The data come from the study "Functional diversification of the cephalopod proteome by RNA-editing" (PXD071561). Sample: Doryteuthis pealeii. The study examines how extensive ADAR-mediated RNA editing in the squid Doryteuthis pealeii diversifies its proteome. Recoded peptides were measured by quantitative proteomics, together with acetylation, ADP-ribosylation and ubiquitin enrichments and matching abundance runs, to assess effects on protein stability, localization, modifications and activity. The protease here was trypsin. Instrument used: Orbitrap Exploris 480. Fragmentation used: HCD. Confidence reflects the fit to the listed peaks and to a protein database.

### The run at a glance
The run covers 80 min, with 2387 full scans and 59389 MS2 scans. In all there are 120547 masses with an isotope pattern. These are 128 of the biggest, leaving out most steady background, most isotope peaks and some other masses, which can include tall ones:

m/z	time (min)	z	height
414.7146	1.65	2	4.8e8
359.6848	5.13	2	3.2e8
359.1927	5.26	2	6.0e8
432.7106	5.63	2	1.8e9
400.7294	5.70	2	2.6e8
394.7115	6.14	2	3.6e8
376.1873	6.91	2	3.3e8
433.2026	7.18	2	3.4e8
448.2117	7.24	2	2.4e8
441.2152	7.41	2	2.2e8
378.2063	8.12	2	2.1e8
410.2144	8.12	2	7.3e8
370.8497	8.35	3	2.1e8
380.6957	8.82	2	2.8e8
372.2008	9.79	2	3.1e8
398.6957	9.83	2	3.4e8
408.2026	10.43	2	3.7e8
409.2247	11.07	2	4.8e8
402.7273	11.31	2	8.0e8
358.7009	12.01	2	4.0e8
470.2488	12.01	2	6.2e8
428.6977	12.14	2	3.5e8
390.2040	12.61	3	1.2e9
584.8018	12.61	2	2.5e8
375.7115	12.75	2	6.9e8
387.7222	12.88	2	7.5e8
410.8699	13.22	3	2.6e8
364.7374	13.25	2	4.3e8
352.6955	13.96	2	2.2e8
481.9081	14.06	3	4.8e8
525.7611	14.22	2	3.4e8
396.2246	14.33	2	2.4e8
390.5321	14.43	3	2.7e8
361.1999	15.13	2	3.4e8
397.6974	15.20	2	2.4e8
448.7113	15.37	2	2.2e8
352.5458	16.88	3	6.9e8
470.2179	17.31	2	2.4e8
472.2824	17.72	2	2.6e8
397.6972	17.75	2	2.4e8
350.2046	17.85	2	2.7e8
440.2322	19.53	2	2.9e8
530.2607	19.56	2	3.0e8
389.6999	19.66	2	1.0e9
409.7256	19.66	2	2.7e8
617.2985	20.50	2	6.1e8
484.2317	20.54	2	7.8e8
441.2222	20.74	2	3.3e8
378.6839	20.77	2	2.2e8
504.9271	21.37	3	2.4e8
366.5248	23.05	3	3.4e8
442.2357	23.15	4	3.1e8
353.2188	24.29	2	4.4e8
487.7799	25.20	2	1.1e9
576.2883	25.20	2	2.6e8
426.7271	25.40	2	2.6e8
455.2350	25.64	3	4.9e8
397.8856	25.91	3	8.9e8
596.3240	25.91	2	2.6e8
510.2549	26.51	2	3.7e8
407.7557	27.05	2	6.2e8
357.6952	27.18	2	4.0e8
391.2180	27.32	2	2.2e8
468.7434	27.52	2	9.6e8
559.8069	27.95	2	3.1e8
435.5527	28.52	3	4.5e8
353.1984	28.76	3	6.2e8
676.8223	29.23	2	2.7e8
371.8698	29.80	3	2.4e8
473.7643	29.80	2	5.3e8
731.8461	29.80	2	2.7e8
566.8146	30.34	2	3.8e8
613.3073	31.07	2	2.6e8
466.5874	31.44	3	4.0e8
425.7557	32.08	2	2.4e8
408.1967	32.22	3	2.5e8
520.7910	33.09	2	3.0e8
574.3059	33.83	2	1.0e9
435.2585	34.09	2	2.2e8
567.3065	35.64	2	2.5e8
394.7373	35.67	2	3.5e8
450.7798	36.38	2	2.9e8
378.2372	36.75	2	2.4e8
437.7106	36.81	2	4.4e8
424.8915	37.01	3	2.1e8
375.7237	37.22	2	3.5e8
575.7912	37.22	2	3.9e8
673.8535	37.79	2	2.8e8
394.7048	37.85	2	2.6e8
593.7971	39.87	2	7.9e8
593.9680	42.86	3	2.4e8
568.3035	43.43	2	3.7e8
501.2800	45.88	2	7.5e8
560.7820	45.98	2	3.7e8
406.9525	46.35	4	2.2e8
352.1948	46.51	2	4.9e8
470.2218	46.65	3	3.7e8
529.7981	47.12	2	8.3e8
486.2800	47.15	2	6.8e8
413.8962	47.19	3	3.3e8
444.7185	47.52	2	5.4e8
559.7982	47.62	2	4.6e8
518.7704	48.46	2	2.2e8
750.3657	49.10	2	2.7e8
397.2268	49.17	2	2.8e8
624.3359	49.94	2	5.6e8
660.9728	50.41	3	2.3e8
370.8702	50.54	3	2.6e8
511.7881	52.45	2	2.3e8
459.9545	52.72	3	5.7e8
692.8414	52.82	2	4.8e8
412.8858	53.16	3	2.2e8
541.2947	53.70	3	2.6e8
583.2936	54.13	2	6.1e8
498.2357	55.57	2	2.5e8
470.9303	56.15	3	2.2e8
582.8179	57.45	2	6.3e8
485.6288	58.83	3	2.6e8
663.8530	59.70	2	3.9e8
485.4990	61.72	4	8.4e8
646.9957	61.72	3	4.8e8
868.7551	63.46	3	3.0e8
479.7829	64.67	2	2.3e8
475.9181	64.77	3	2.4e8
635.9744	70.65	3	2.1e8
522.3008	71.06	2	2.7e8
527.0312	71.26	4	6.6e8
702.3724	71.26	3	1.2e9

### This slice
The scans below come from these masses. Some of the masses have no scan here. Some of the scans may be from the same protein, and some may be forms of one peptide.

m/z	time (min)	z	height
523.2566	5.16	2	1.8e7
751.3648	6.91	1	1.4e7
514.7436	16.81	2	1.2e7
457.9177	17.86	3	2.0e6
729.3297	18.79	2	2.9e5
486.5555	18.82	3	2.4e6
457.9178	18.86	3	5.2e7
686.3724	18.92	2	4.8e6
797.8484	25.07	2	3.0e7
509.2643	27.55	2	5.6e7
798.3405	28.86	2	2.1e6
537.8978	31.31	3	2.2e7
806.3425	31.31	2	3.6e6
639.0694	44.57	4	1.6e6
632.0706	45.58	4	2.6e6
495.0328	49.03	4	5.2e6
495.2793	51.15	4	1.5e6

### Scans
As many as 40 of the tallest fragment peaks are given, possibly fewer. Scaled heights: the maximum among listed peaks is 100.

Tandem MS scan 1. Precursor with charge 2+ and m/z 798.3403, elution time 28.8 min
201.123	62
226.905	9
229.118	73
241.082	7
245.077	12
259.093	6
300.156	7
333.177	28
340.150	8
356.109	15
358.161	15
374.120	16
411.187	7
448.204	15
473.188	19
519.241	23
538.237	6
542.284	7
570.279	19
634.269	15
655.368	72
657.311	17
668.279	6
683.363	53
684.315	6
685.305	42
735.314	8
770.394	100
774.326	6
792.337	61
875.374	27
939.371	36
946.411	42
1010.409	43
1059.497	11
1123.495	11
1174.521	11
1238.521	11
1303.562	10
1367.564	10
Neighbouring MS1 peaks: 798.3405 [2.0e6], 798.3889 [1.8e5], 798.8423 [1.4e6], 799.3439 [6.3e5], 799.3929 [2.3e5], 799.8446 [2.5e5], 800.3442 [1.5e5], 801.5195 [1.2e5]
Ion assignments: 201.123 = a2 | 229.118 = b2 | 241.082 = int. EQ[Deamidated]-H2O | 245.077 = int. Q[Deamidated]D | 259.093 = int. EQ[Deamidated] | 300.156 = int. DLA | 333.177 = y3 | 340.150 = b3-H2O | 356.109 = int. EQ[Deamidated]D-H2O | 358.161 = b3 | 374.120 = int. EQ[Deamidated]D | 448.204 = y4 | 473.188 = b4 | 519.241 = y5 | 634.269 = y6 | 657.311 = b6 | 735.314 = y7 | 774.326 = y8-H2O | 792.337 = y8 | 875.374 = y9-CH4SO | 939.371 = y9 | 946.411 = y10-CH4SO | 1010.409 = y10 | 1059.497 = y11-CH4SO | 1123.495 = y11 | 1174.521 = y12-CH4SO | 1238.521 = y12 | 1303.562 = y13-CH4SO | 1367.564 = y13
Assignment: VEQ[Deamidated]DLAM[Oxidation]GTDADGEK, high
Protein: Sec1-like protein (O62547, Doryteuthis pealeii)

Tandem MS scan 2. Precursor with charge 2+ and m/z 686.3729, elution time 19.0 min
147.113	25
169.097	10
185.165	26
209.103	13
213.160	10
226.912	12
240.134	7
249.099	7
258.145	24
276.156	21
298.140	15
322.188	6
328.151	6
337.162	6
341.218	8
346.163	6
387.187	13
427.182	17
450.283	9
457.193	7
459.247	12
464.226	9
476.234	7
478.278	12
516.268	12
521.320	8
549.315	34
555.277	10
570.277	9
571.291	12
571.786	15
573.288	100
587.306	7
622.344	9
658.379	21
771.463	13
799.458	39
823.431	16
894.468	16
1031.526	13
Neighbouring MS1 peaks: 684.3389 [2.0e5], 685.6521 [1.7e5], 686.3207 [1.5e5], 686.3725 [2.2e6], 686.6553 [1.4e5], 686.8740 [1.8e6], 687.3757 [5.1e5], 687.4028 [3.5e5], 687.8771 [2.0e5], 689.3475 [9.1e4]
Ion assignments: 147.113 = y1 | 169.097 = int. PA | 185.165 = a2 | 209.103 = int. HA | 213.160 = b2 | 258.145 = y2-H2O | 276.156 = y2 | 298.140 = int. PAE | 322.188 = int. AHI | 337.162 = int. QHA | 341.218 = b3 | 346.163 = int. HAH | 387.187 = y3-H2O | 427.182 = int. PAEE | 450.283 = a4 | 459.247 = int. HAHI | 476.234 = y4 | 478.278 = b4 | 516.268 = y9^2+ | 521.320 = a5 | 549.315 = b5 | 555.277 = y5-H2O | 571.291 = y10-H2O^2+ | 571.786 = y10-NH3^2+ | 573.288 = y5 | 771.463 = a7 | 799.458 = b7 | 823.431 = y7 | 894.468 = y8 | 1031.526 = y9
Assignment: LVQHAHIPAEEK, high
Protein: Sec1-like protein (O62547, Doryteuthis pealeii)

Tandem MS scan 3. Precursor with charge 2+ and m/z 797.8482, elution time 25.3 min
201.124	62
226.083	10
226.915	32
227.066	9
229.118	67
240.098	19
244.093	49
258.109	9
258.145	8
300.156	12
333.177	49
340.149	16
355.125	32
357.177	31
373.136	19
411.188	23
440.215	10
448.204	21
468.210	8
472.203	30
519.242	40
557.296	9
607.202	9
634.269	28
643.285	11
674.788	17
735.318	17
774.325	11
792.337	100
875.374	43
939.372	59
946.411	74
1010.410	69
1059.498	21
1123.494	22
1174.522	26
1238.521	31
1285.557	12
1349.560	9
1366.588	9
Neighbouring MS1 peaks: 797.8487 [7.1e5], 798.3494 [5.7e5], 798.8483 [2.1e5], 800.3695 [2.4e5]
Compared with scan 1, the neutral mass is about 0.98 Da lighter. Recurring here: that scan's y5, y6, y7, y8, y9, y10, y11 and y12. Shifted by that mass: that scan's b3 to 357.177, b4 to 472.203, y13 to 1366.588.
Ion assignments: 201.124 = a2 | 229.118 = b2 | 240.098 = int. EQ-H2O | 244.093 = int. QD | 258.109 = int. EQ | 258.145 = y2-H2O | 300.156 = int. DLA | 333.177 = y3 | 340.149 = b3-NH3 | 355.125 = int. EQD-H2O | 357.177 = b3 | 373.136 = int. EQD | 448.204 = y4 | 472.203 = b4 | 519.242 = y5 | 634.269 = y6 | 674.788 = y13-H2O^2+ | 735.318 = y7 | 774.325 = y8-H2O | 792.337 = y8 | 875.374 = y9-CH4SO | 939.372 = y9 | 946.411 = y10-CH4SO | 1010.410 = y10 | 1059.498 = y11-CH4SO | 1123.494 = y11 | 1174.522 = y12-CH4SO | 1238.521 = y12 | 1349.560 = y13-NH3 | 1366.588 = y13
Assignment: VEQDLAM[Oxidation]GTDADGEK, high
Protein: Sec1-like protein (O62547, Doryteuthis pealeii)

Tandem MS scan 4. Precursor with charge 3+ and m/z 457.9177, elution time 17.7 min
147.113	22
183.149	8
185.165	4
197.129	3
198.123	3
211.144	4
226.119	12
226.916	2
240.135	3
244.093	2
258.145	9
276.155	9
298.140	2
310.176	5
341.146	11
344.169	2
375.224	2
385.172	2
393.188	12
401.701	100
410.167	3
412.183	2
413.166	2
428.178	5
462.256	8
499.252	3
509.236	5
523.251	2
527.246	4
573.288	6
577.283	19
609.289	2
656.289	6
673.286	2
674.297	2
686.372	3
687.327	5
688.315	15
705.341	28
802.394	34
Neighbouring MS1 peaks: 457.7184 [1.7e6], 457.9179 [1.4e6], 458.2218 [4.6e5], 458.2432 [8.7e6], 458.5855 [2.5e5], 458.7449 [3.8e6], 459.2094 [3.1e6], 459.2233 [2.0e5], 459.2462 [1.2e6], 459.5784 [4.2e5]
Same neutral mass as scan 2, at another charge. Shared peaks include that scan's y1, y2 and y5.
Ion assignments: 147.113 = y1 | 185.165 = a2 | 258.145 = y2-H2O | 276.155 = y2 | 573.288 = y5 | 686.372 = b6
Assignment: LVQHAHIPAEEK, fairly high
Protein: Sec1-like protein (O62547, Doryteuthis pealeii)

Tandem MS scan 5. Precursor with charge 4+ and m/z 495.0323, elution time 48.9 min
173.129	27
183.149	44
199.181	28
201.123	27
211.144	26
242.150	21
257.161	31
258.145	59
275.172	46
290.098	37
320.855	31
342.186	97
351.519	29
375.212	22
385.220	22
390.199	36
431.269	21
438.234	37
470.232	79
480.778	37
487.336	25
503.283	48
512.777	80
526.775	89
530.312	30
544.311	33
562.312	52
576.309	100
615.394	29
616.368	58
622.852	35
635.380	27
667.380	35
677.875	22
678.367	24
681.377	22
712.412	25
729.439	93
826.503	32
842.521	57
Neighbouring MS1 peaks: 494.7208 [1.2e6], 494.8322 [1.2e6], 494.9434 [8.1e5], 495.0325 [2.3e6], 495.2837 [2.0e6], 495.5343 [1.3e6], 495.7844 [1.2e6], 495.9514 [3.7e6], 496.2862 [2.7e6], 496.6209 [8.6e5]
Ion assignments: 183.149 = int. PI-CO | 211.144 = int. PI | 257.161 = y2-H2O | 258.145 = y2-NH3 | 275.172 = y2 | 351.519 = b8^3+ | 385.220 = b3 | 390.199 = y3 | 470.232 = b7^2+ | 503.283 = y4 | 526.775 = b8^2+ | 576.309 = b9^2+ | 616.368 = y5 | 681.377 = b11^2+ | 826.503 = y7
Assignment: IRDHM[Oxidation]RNIVPILLDQK, high
Protein: Sec1-like protein (O62547, Doryteuthis pealeii)

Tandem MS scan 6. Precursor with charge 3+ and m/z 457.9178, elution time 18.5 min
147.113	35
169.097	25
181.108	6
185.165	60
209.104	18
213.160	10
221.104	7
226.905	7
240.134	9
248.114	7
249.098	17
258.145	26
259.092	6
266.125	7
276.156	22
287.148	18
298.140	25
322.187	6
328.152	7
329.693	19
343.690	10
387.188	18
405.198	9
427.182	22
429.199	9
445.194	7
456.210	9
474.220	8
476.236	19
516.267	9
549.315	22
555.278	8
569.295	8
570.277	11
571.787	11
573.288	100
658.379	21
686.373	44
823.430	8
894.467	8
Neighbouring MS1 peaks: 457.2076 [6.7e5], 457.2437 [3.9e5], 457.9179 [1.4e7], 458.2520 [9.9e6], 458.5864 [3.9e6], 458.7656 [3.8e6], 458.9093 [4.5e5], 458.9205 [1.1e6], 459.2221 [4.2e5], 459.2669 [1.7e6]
Same precursor as scan 4. Shared peaks include scan 4's b6, y1, y2 and y5.
Ion assignments: 147.113 = y1 | 169.097 = int. PA | 181.108 = int. HA-CO | 185.165 = a2 | 209.104 = int. HA | 213.160 = b2 | 258.145 = y2-H2O | 259.092 = int. EE | 266.125 = int. QH | 276.156 = y2 | 287.148 = y5^2+ | 298.140 = int. PAE | 322.187 = int. AHI | 343.690 = b6^2+ | 387.188 = y3-H2O | 405.198 = y3 | 427.182 = int. PAEE | 474.220 = int. QHAH | 476.236 = y4 | 516.267 = y9^2+ | 549.315 = b5 | 555.278 = y5-H2O | 571.787 = y10-NH3^2+ | 573.288 = y5 | 658.379 = a6 | 686.373 = b6 | 823.430 = y7 | 894.467 = y8
Assignment: LVQHAHIPAEEK, high
Protein: Sec1-like protein (O62547, Doryteuthis pealeii)

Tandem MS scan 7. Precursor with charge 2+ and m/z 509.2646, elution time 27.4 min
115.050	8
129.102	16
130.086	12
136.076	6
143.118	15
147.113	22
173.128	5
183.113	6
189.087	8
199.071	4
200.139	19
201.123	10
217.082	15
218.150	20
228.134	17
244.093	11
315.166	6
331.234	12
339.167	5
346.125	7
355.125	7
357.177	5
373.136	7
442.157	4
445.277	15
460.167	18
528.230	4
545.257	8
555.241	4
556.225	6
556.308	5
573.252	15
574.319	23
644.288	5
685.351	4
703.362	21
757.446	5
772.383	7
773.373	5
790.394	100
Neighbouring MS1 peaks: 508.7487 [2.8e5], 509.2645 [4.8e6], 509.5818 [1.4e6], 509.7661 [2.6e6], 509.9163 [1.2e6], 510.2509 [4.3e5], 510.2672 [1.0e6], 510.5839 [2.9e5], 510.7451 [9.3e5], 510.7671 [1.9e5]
Ion assignments: 115.050 = b2 | 129.102 = y1-H2O | 130.086 = y1-NH3 | 147.113 = y1 | 189.087 = int. SE-CO | 199.071 = int. SE-H2O | 200.139 = a3 | 201.123 = y2-NH3 | 217.082 = int. SE | 218.150 = y2 | 228.134 = b3 | 244.093 = int. EN | 315.166 = b4 | 331.234 = y3 | 339.167 = int. ENL-H2O | 346.125 = int. SEE | 355.125 = int. EEN-H2O | 357.177 = int. ENL | 373.136 = int. EEN | 445.277 = y4 | 460.167 = int. SEEN | 545.257 = a6 | 555.241 = b6-H2O | 556.308 = y5-H2O | 573.252 = b6 | 574.319 = y5 | 685.351 = y6-H2O | 703.362 = y6 | 772.383 = y7-H2O | 773.373 = y7-NH3 | 790.394 = y7
Assignment: GGISEENLAK, high
Protein: Sec1-like protein (O62547, Doryteuthis pealeii)

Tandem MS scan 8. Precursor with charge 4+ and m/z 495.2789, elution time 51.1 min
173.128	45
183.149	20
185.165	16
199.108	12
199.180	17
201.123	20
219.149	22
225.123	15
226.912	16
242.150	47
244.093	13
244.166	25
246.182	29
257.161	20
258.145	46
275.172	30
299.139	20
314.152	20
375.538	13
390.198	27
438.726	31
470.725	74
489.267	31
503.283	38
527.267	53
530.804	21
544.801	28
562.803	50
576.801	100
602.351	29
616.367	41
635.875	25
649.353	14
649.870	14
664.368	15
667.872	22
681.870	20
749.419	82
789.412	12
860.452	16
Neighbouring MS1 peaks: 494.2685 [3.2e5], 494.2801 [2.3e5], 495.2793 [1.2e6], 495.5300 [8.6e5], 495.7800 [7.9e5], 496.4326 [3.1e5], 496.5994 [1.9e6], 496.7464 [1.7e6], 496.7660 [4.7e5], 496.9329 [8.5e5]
Against scan 5, the neutral mass is about 0.99 Da heavier. Recurring here: that scan's y2, y3, y4 and y5. Moved by the same mass, divided by the ion's charge: scan 5's b7^2+ to 470.725, b8^2+ to 527.267, b9^2+ to 576.801, b11^2+ to 681.870.
Ion assignments: 257.161 = y2-H2O | 258.145 = y2-NH3 | 275.172 = y2 | 314.152 = b7^3+ | 390.198 = y3 | 470.725 = b7^2+ | 503.283 = y4 | 527.267 = b8^2+ | 576.801 = b9^2+ | 616.367 = y5 | 681.870 = b11^2+
Assignment: IRDHM[Oxidation]RN[Deamidated]IVPILLDQK, medium
Protein: Sec1-like protein (O62547, Doryteuthis pealeii), if the peptide is right

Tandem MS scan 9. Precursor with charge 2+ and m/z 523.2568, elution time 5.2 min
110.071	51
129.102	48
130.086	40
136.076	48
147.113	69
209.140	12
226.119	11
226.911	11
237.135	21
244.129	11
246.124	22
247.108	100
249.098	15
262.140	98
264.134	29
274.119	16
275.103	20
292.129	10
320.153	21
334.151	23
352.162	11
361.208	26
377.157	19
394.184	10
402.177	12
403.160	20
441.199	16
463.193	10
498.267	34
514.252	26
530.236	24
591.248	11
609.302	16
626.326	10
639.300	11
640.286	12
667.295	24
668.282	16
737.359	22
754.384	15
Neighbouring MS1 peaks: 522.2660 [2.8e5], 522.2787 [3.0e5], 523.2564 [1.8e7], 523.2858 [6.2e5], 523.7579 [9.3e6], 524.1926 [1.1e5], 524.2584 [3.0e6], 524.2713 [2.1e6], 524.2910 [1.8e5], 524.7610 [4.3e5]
Ion assignments: 110.071 = imm. H | 129.102 = y1-H2O | 130.086 = y1-NH3 | 136.076 = imm. Y | 147.113 = y1 | 209.140 = int. HV-CO | 237.135 = int. HV | 244.129 = y2-H2O | 262.140 = y2 | 264.134 = a2 | 274.119 = b2-H2O | 275.103 = b2-NH3 | 292.129 = b2 | 334.151 = b5-H2O^2+ | 352.162 = int. HVD | 361.208 = y3 | 394.184 = int. QQH | 402.177 = b3-H2O | 403.160 = b3-NH3 | 441.199 = b7-H2O^2+ | 498.267 = y4 | 514.252 = precursor-H2O^2+ | 530.236 = b4-H2O | 609.302 = y5-NH3 | 626.326 = y5 | 667.295 = b5-H2O | 668.282 = b5-NH3 | 737.359 = y6-NH3 | 754.384 = y6
Assignment: QYQQHVDK, high
Protein: Sec1-like protein (O62547, Doryteuthis pealeii)

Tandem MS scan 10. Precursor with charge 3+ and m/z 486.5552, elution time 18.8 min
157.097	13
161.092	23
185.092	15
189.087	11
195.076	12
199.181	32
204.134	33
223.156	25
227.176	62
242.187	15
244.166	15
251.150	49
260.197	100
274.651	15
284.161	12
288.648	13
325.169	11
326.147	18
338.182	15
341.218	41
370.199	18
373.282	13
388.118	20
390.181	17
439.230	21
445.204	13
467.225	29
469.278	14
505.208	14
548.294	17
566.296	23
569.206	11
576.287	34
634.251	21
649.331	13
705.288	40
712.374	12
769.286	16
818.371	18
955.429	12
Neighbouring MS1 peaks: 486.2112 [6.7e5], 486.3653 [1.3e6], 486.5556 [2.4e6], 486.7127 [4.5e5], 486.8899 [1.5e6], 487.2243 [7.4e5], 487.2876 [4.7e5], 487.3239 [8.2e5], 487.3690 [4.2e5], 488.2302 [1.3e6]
Ion assignments: 161.092 = a2 | 189.087 = b2 | 288.648 = b5^2+ | 326.147 = b3 | 390.181 = y3-CH4SO | 439.230 = b4 | 505.208 = y4-CH4SO | 548.294 = a5 | 569.206 = y4 | 576.287 = b5 | 634.251 = y5-CH4SO | 705.288 = y6-CH4SO | 769.286 = y6 | 818.371 = y7-CH4SO | 955.429 = y8-CH4SO
Assignment: STHLHLAEDC[Carbamidomethyl]M[Oxidation]K, high
Protein: Sec1-like protein (O62547, Doryteuthis pealeii)

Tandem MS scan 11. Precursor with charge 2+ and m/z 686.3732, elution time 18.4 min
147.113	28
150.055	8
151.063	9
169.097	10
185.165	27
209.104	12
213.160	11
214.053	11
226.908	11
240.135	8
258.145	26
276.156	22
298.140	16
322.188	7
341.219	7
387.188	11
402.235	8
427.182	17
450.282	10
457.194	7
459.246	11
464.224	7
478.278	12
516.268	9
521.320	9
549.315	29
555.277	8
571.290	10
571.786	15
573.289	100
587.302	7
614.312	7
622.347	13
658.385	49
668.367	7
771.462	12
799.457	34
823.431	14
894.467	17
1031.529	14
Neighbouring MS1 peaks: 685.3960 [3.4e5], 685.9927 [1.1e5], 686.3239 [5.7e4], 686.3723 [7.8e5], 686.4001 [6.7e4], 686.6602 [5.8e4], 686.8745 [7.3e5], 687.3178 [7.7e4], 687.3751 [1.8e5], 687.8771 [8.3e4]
The same neutral mass as scan 6, in a different charge state and at about the same time. Recurring here: scan 6's b2, b5, y1, y2, y5, y7, y8 and y9^2+.
Ion assignments: 147.113 = y1 | 169.097 = int. PA | 185.165 = a2 | 209.104 = int. HA | 213.160 = b2 | 258.145 = y2-H2O | 276.156 = y2 | 298.140 = int. PAE | 322.188 = int. AHI | 341.219 = b3 | 387.188 = y3-H2O | 427.182 = int. PAEE | 450.282 = a4 | 459.246 = int. HAHI | 478.278 = b4 | 516.268 = y9^2+ | 521.320 = a5 | 549.315 = b5 | 555.277 = y5-H2O | 571.290 = y10-H2O^2+ | 571.786 = y10-NH3^2+ | 573.289 = y5 | 668.367 = b6-H2O | 771.462 = a7 | 799.457 = b7 | 823.431 = y7 | 894.467 = y8 | 1031.529 = y9
Assignment: LVQHAHIPAEEK, high
Protein: Sec1-like protein (O62547, Doryteuthis pealeii)

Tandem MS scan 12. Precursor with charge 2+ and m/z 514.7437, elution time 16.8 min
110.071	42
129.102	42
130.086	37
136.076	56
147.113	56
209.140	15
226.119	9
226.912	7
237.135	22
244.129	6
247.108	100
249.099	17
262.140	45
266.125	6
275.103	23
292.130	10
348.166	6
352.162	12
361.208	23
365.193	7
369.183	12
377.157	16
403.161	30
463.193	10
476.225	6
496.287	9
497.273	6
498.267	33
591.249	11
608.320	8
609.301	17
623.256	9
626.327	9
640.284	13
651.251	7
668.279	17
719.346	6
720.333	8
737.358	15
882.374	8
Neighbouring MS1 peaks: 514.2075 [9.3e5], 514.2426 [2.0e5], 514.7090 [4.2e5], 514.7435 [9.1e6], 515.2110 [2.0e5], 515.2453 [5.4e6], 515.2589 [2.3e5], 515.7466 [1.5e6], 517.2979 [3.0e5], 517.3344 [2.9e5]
Against scan 9, this peptide measures about 17.03 Da lighter. Recurring here: that scan's y1, y2, y3, y4 and y5. Moved by the same mass: that scan's b2 to 275.103.
Ion assignments: 110.071 = imm. H | 129.102 = y1-H2O | 130.086 = y1-NH3 | 136.076 = imm. Y | 147.113 = y1 | 209.140 = int. HV-CO | 237.135 = int. HV | 244.129 = y2-H2O | 247.108 = a2 | 262.140 = y2 | 266.125 = int. QH | 275.103 = b2 | 292.130 = int. YQ | 352.162 = int. HVD | 361.208 = y3 | 365.193 = int. QHV | 369.183 = y6-NH3^2+ | 403.161 = b3 | 498.267 = y4 | 608.320 = y5-H2O | 609.301 = y5-NH3 | 626.327 = y5 | 640.284 = a5 | 651.251 = b5-NH3 | 668.279 = b5 | 737.358 = y6-NH3 | 882.374 = b7
Assignment: [Gln->pyro-Glu]-QYQQHVDK, high
Protein: Sec1-like protein (O62547, Doryteuthis pealeii)

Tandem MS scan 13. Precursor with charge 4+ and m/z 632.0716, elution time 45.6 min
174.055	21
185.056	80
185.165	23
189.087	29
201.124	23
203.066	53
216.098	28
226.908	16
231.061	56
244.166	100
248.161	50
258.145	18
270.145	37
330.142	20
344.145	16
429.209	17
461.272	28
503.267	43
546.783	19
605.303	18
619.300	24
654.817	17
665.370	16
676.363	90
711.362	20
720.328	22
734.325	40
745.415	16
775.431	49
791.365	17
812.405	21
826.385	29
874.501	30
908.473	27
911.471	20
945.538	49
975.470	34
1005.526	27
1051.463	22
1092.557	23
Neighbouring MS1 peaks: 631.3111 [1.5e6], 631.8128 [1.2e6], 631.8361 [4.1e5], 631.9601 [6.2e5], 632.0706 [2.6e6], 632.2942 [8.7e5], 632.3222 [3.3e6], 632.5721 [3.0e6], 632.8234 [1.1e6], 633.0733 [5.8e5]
Ion assignments: 203.066 = a2 | 231.061 = b2 | 248.161 = y2 | 330.142 = int. SQN | 344.145 = b3 | 429.209 = int. VSQN | 461.272 = y4 | 676.363 = y6 | 734.325 = b11^2+ | 775.431 = y7 | 826.385 = b13^2+ | 874.501 = y8 | 945.538 = y9
Assignment: DDLW[Trp->Kynurenin]VEM[Oxidation]RHQHIAVVSQNVTK, very low
Protein: Sec1-like protein (O62547, Doryteuthis pealeii), if the peptide is right

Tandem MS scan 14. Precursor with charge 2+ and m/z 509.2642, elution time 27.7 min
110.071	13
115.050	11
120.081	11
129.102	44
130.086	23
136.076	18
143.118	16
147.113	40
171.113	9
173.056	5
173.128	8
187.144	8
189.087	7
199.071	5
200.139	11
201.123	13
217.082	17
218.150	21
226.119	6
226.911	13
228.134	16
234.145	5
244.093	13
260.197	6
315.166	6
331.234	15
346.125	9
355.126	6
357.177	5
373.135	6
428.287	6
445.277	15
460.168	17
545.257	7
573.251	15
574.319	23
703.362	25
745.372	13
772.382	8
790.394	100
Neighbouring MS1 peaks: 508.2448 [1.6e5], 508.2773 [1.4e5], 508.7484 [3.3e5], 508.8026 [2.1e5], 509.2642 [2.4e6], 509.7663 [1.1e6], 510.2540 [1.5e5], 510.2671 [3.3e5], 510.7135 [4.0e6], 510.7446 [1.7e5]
The same precursor as scan 7 and at about the same time. The peaks in common include that scan's b6, y1, y2, y3, y4, y5, y6 and y7.
Ion assignments: 115.050 = b2 | 129.102 = y1-H2O | 130.086 = y1-NH3 | 143.118 = int. GI-CO | 147.113 = y1 | 171.113 = int. GI | 189.087 = int. SE-CO | 199.071 = int. SE-H2O | 200.139 = a3 | 201.123 = y2-NH3 | 217.082 = int. SE | 218.150 = y2 | 228.134 = b3 | 244.093 = int. EN | 315.166 = b4 | 331.234 = y3 | 346.125 = int. SEE | 355.126 = int. EEN-H2O | 357.177 = int. ENL | 373.135 = int. EEN | 445.277 = y4 | 460.168 = int. SEEN | 545.257 = a6 | 573.251 = b6 | 574.319 = y5 | 703.362 = y6 | 772.382 = y7-H2O | 790.394 = y7
Assignment: GGISEENLAK, high
Protein: Sec1-like protein (O62547, Doryteuthis pealeii)

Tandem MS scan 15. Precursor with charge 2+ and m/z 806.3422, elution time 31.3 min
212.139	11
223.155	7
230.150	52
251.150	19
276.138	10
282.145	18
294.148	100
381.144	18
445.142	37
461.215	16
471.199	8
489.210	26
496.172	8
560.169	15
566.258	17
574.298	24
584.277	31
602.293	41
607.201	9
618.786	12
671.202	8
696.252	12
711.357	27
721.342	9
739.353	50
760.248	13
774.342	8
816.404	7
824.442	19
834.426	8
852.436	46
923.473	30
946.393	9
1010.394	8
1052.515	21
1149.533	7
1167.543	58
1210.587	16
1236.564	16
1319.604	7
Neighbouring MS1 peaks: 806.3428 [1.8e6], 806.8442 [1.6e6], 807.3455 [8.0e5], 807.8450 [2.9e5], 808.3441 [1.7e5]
Ion assignments: 223.155 = int. HL-CO | 230.150 = y2-CH4SO | 251.150 = int. HL | 276.138 = y2-H2O | 294.148 = y2 | 381.144 = y3-CH4SO | 445.142 = y3 | 461.215 = a4 | 471.199 = b4-H2O | 489.210 = b4 | 496.172 = y4-CH4SO | 560.169 = y4 | 574.298 = a5 | 584.277 = b10^2+ | 602.293 = b5 | 671.202 = y5-H2O | 696.252 = y6-CH4SO | 711.357 = a6 | 721.342 = b6-H2O | 739.353 = b6 | 760.248 = y6 | 774.342 = precursor-CH4SO^2+ | 824.442 = a7 | 834.426 = b7-H2O | 852.436 = b7 | 923.473 = b8 | 946.393 = y8-CH4SO | 1010.394 = y8 | 1052.515 = b9 | 1149.533 = b10-H2O | 1167.543 = b10
Assignment: YSTHLHLAEDC[Trioxidation]M[Oxidation]K, fairly high
Protein: Sec1-like protein (O62547, Doryteuthis pealeii)

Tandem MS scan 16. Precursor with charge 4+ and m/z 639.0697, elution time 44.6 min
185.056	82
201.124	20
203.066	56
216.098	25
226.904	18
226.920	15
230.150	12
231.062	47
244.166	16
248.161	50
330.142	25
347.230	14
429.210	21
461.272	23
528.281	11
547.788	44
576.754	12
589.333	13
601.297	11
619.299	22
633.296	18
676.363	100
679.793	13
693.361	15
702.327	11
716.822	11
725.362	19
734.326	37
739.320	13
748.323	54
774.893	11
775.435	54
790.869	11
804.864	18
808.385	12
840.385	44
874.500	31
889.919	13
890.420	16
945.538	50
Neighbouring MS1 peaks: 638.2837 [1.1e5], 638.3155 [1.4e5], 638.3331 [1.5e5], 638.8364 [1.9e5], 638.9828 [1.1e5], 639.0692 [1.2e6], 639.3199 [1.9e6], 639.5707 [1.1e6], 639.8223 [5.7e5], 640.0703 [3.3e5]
Ion assignments: 201.124 = int. VT | 203.066 = a2 | 216.098 = int. SQ | 230.150 = y2-H2O | 231.062 = b2 | 248.161 = y2 | 330.142 = int. SQN | 347.230 = y3 | 429.210 = int. VSQN | 461.272 = y4 | 589.333 = y5 | 676.363 = y6 | 679.793 = b10^2+ | 739.320 = b11-H2O^2+ | 748.323 = b11^2+ | 775.435 = y7 | 804.864 = b12^2+ | 840.385 = b13^2+ | 874.500 = y8 | 889.919 = b14^2+ | 890.420 = b14^2+ isotope | 945.538 = y9
Assignment: DDLW[Dioxidation]VEM[Oxidation]RHQHIAVVSQNVTK, medium
Protein: Sec1-like protein (O62547, Doryteuthis pealeii), if the peptide is right

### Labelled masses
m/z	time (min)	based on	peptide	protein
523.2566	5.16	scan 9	QYQQHVDK	Sec1-like protein (O62547)
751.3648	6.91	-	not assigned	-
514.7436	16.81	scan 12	[Gln->pyro-Glu]-QYQQHVDK	Sec1-like protein (O62547)
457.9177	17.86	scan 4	LVQHAHIPAEEK	Sec1-like protein (O62547)
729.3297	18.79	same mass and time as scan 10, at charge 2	STHLHLAEDC[Carbamidomethyl]M[Oxidation]K	Sec1-like protein (O62547)
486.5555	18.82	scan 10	STHLHLAEDC[Carbamidomethyl]M[Oxidation]K	Sec1-like protein (O62547)
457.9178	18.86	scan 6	LVQHAHIPAEEK	Sec1-like protein (O62547)
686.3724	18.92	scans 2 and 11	LVQHAHIPAEEK	Sec1-like protein (O62547)
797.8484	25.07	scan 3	VEQDLAM[Oxidation]GTDADGEK	Sec1-like protein (O62547)
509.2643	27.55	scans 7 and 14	GGISEENLAK	Sec1-like protein (O62547)
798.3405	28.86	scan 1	VEQ[Deamidated]DLAM[Oxidation]GTDADGEK	Sec1-like protein (O62547)
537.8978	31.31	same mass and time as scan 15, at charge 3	YSTHLHLAEDC[Trioxidation]M[Oxidation]K	Sec1-like protein (O62547)
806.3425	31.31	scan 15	YSTHLHLAEDC[Trioxidation]M[Oxidation]K	Sec1-like protein (O62547)
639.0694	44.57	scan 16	DDLW[Dioxidation]VEM[Oxidation]RHQHIAVVSQNVTK (uncertain)	Sec1-like protein (O62547), if the peptide is right
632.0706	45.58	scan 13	DDLW[Trp->Kynurenin]VEM[Oxidation]RHQHIAVVSQNVTK (only a guess)	Sec1-like protein (O62547), if the peptide is right
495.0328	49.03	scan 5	IRDHM[Oxidation]RNIVPILLDQK	Sec1-like protein (O62547)
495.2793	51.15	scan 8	IRDHM[Oxidation]RN[Deamidated]IVPILLDQK (uncertain)	Sec1-like protein (O62547), if the peptide is right

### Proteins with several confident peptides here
- Scans 1, 2, 3, 4, 5, 6, 7, 9, 10, 11, 12, 14 and 15: 7 peptides of Sec1-like protein (O62547, Doryteuthis pealeii). These scans cover residues 342-362, 366-396 and 414-435 of its 591 residues. Scans 8, 13 and 16 may belong here too.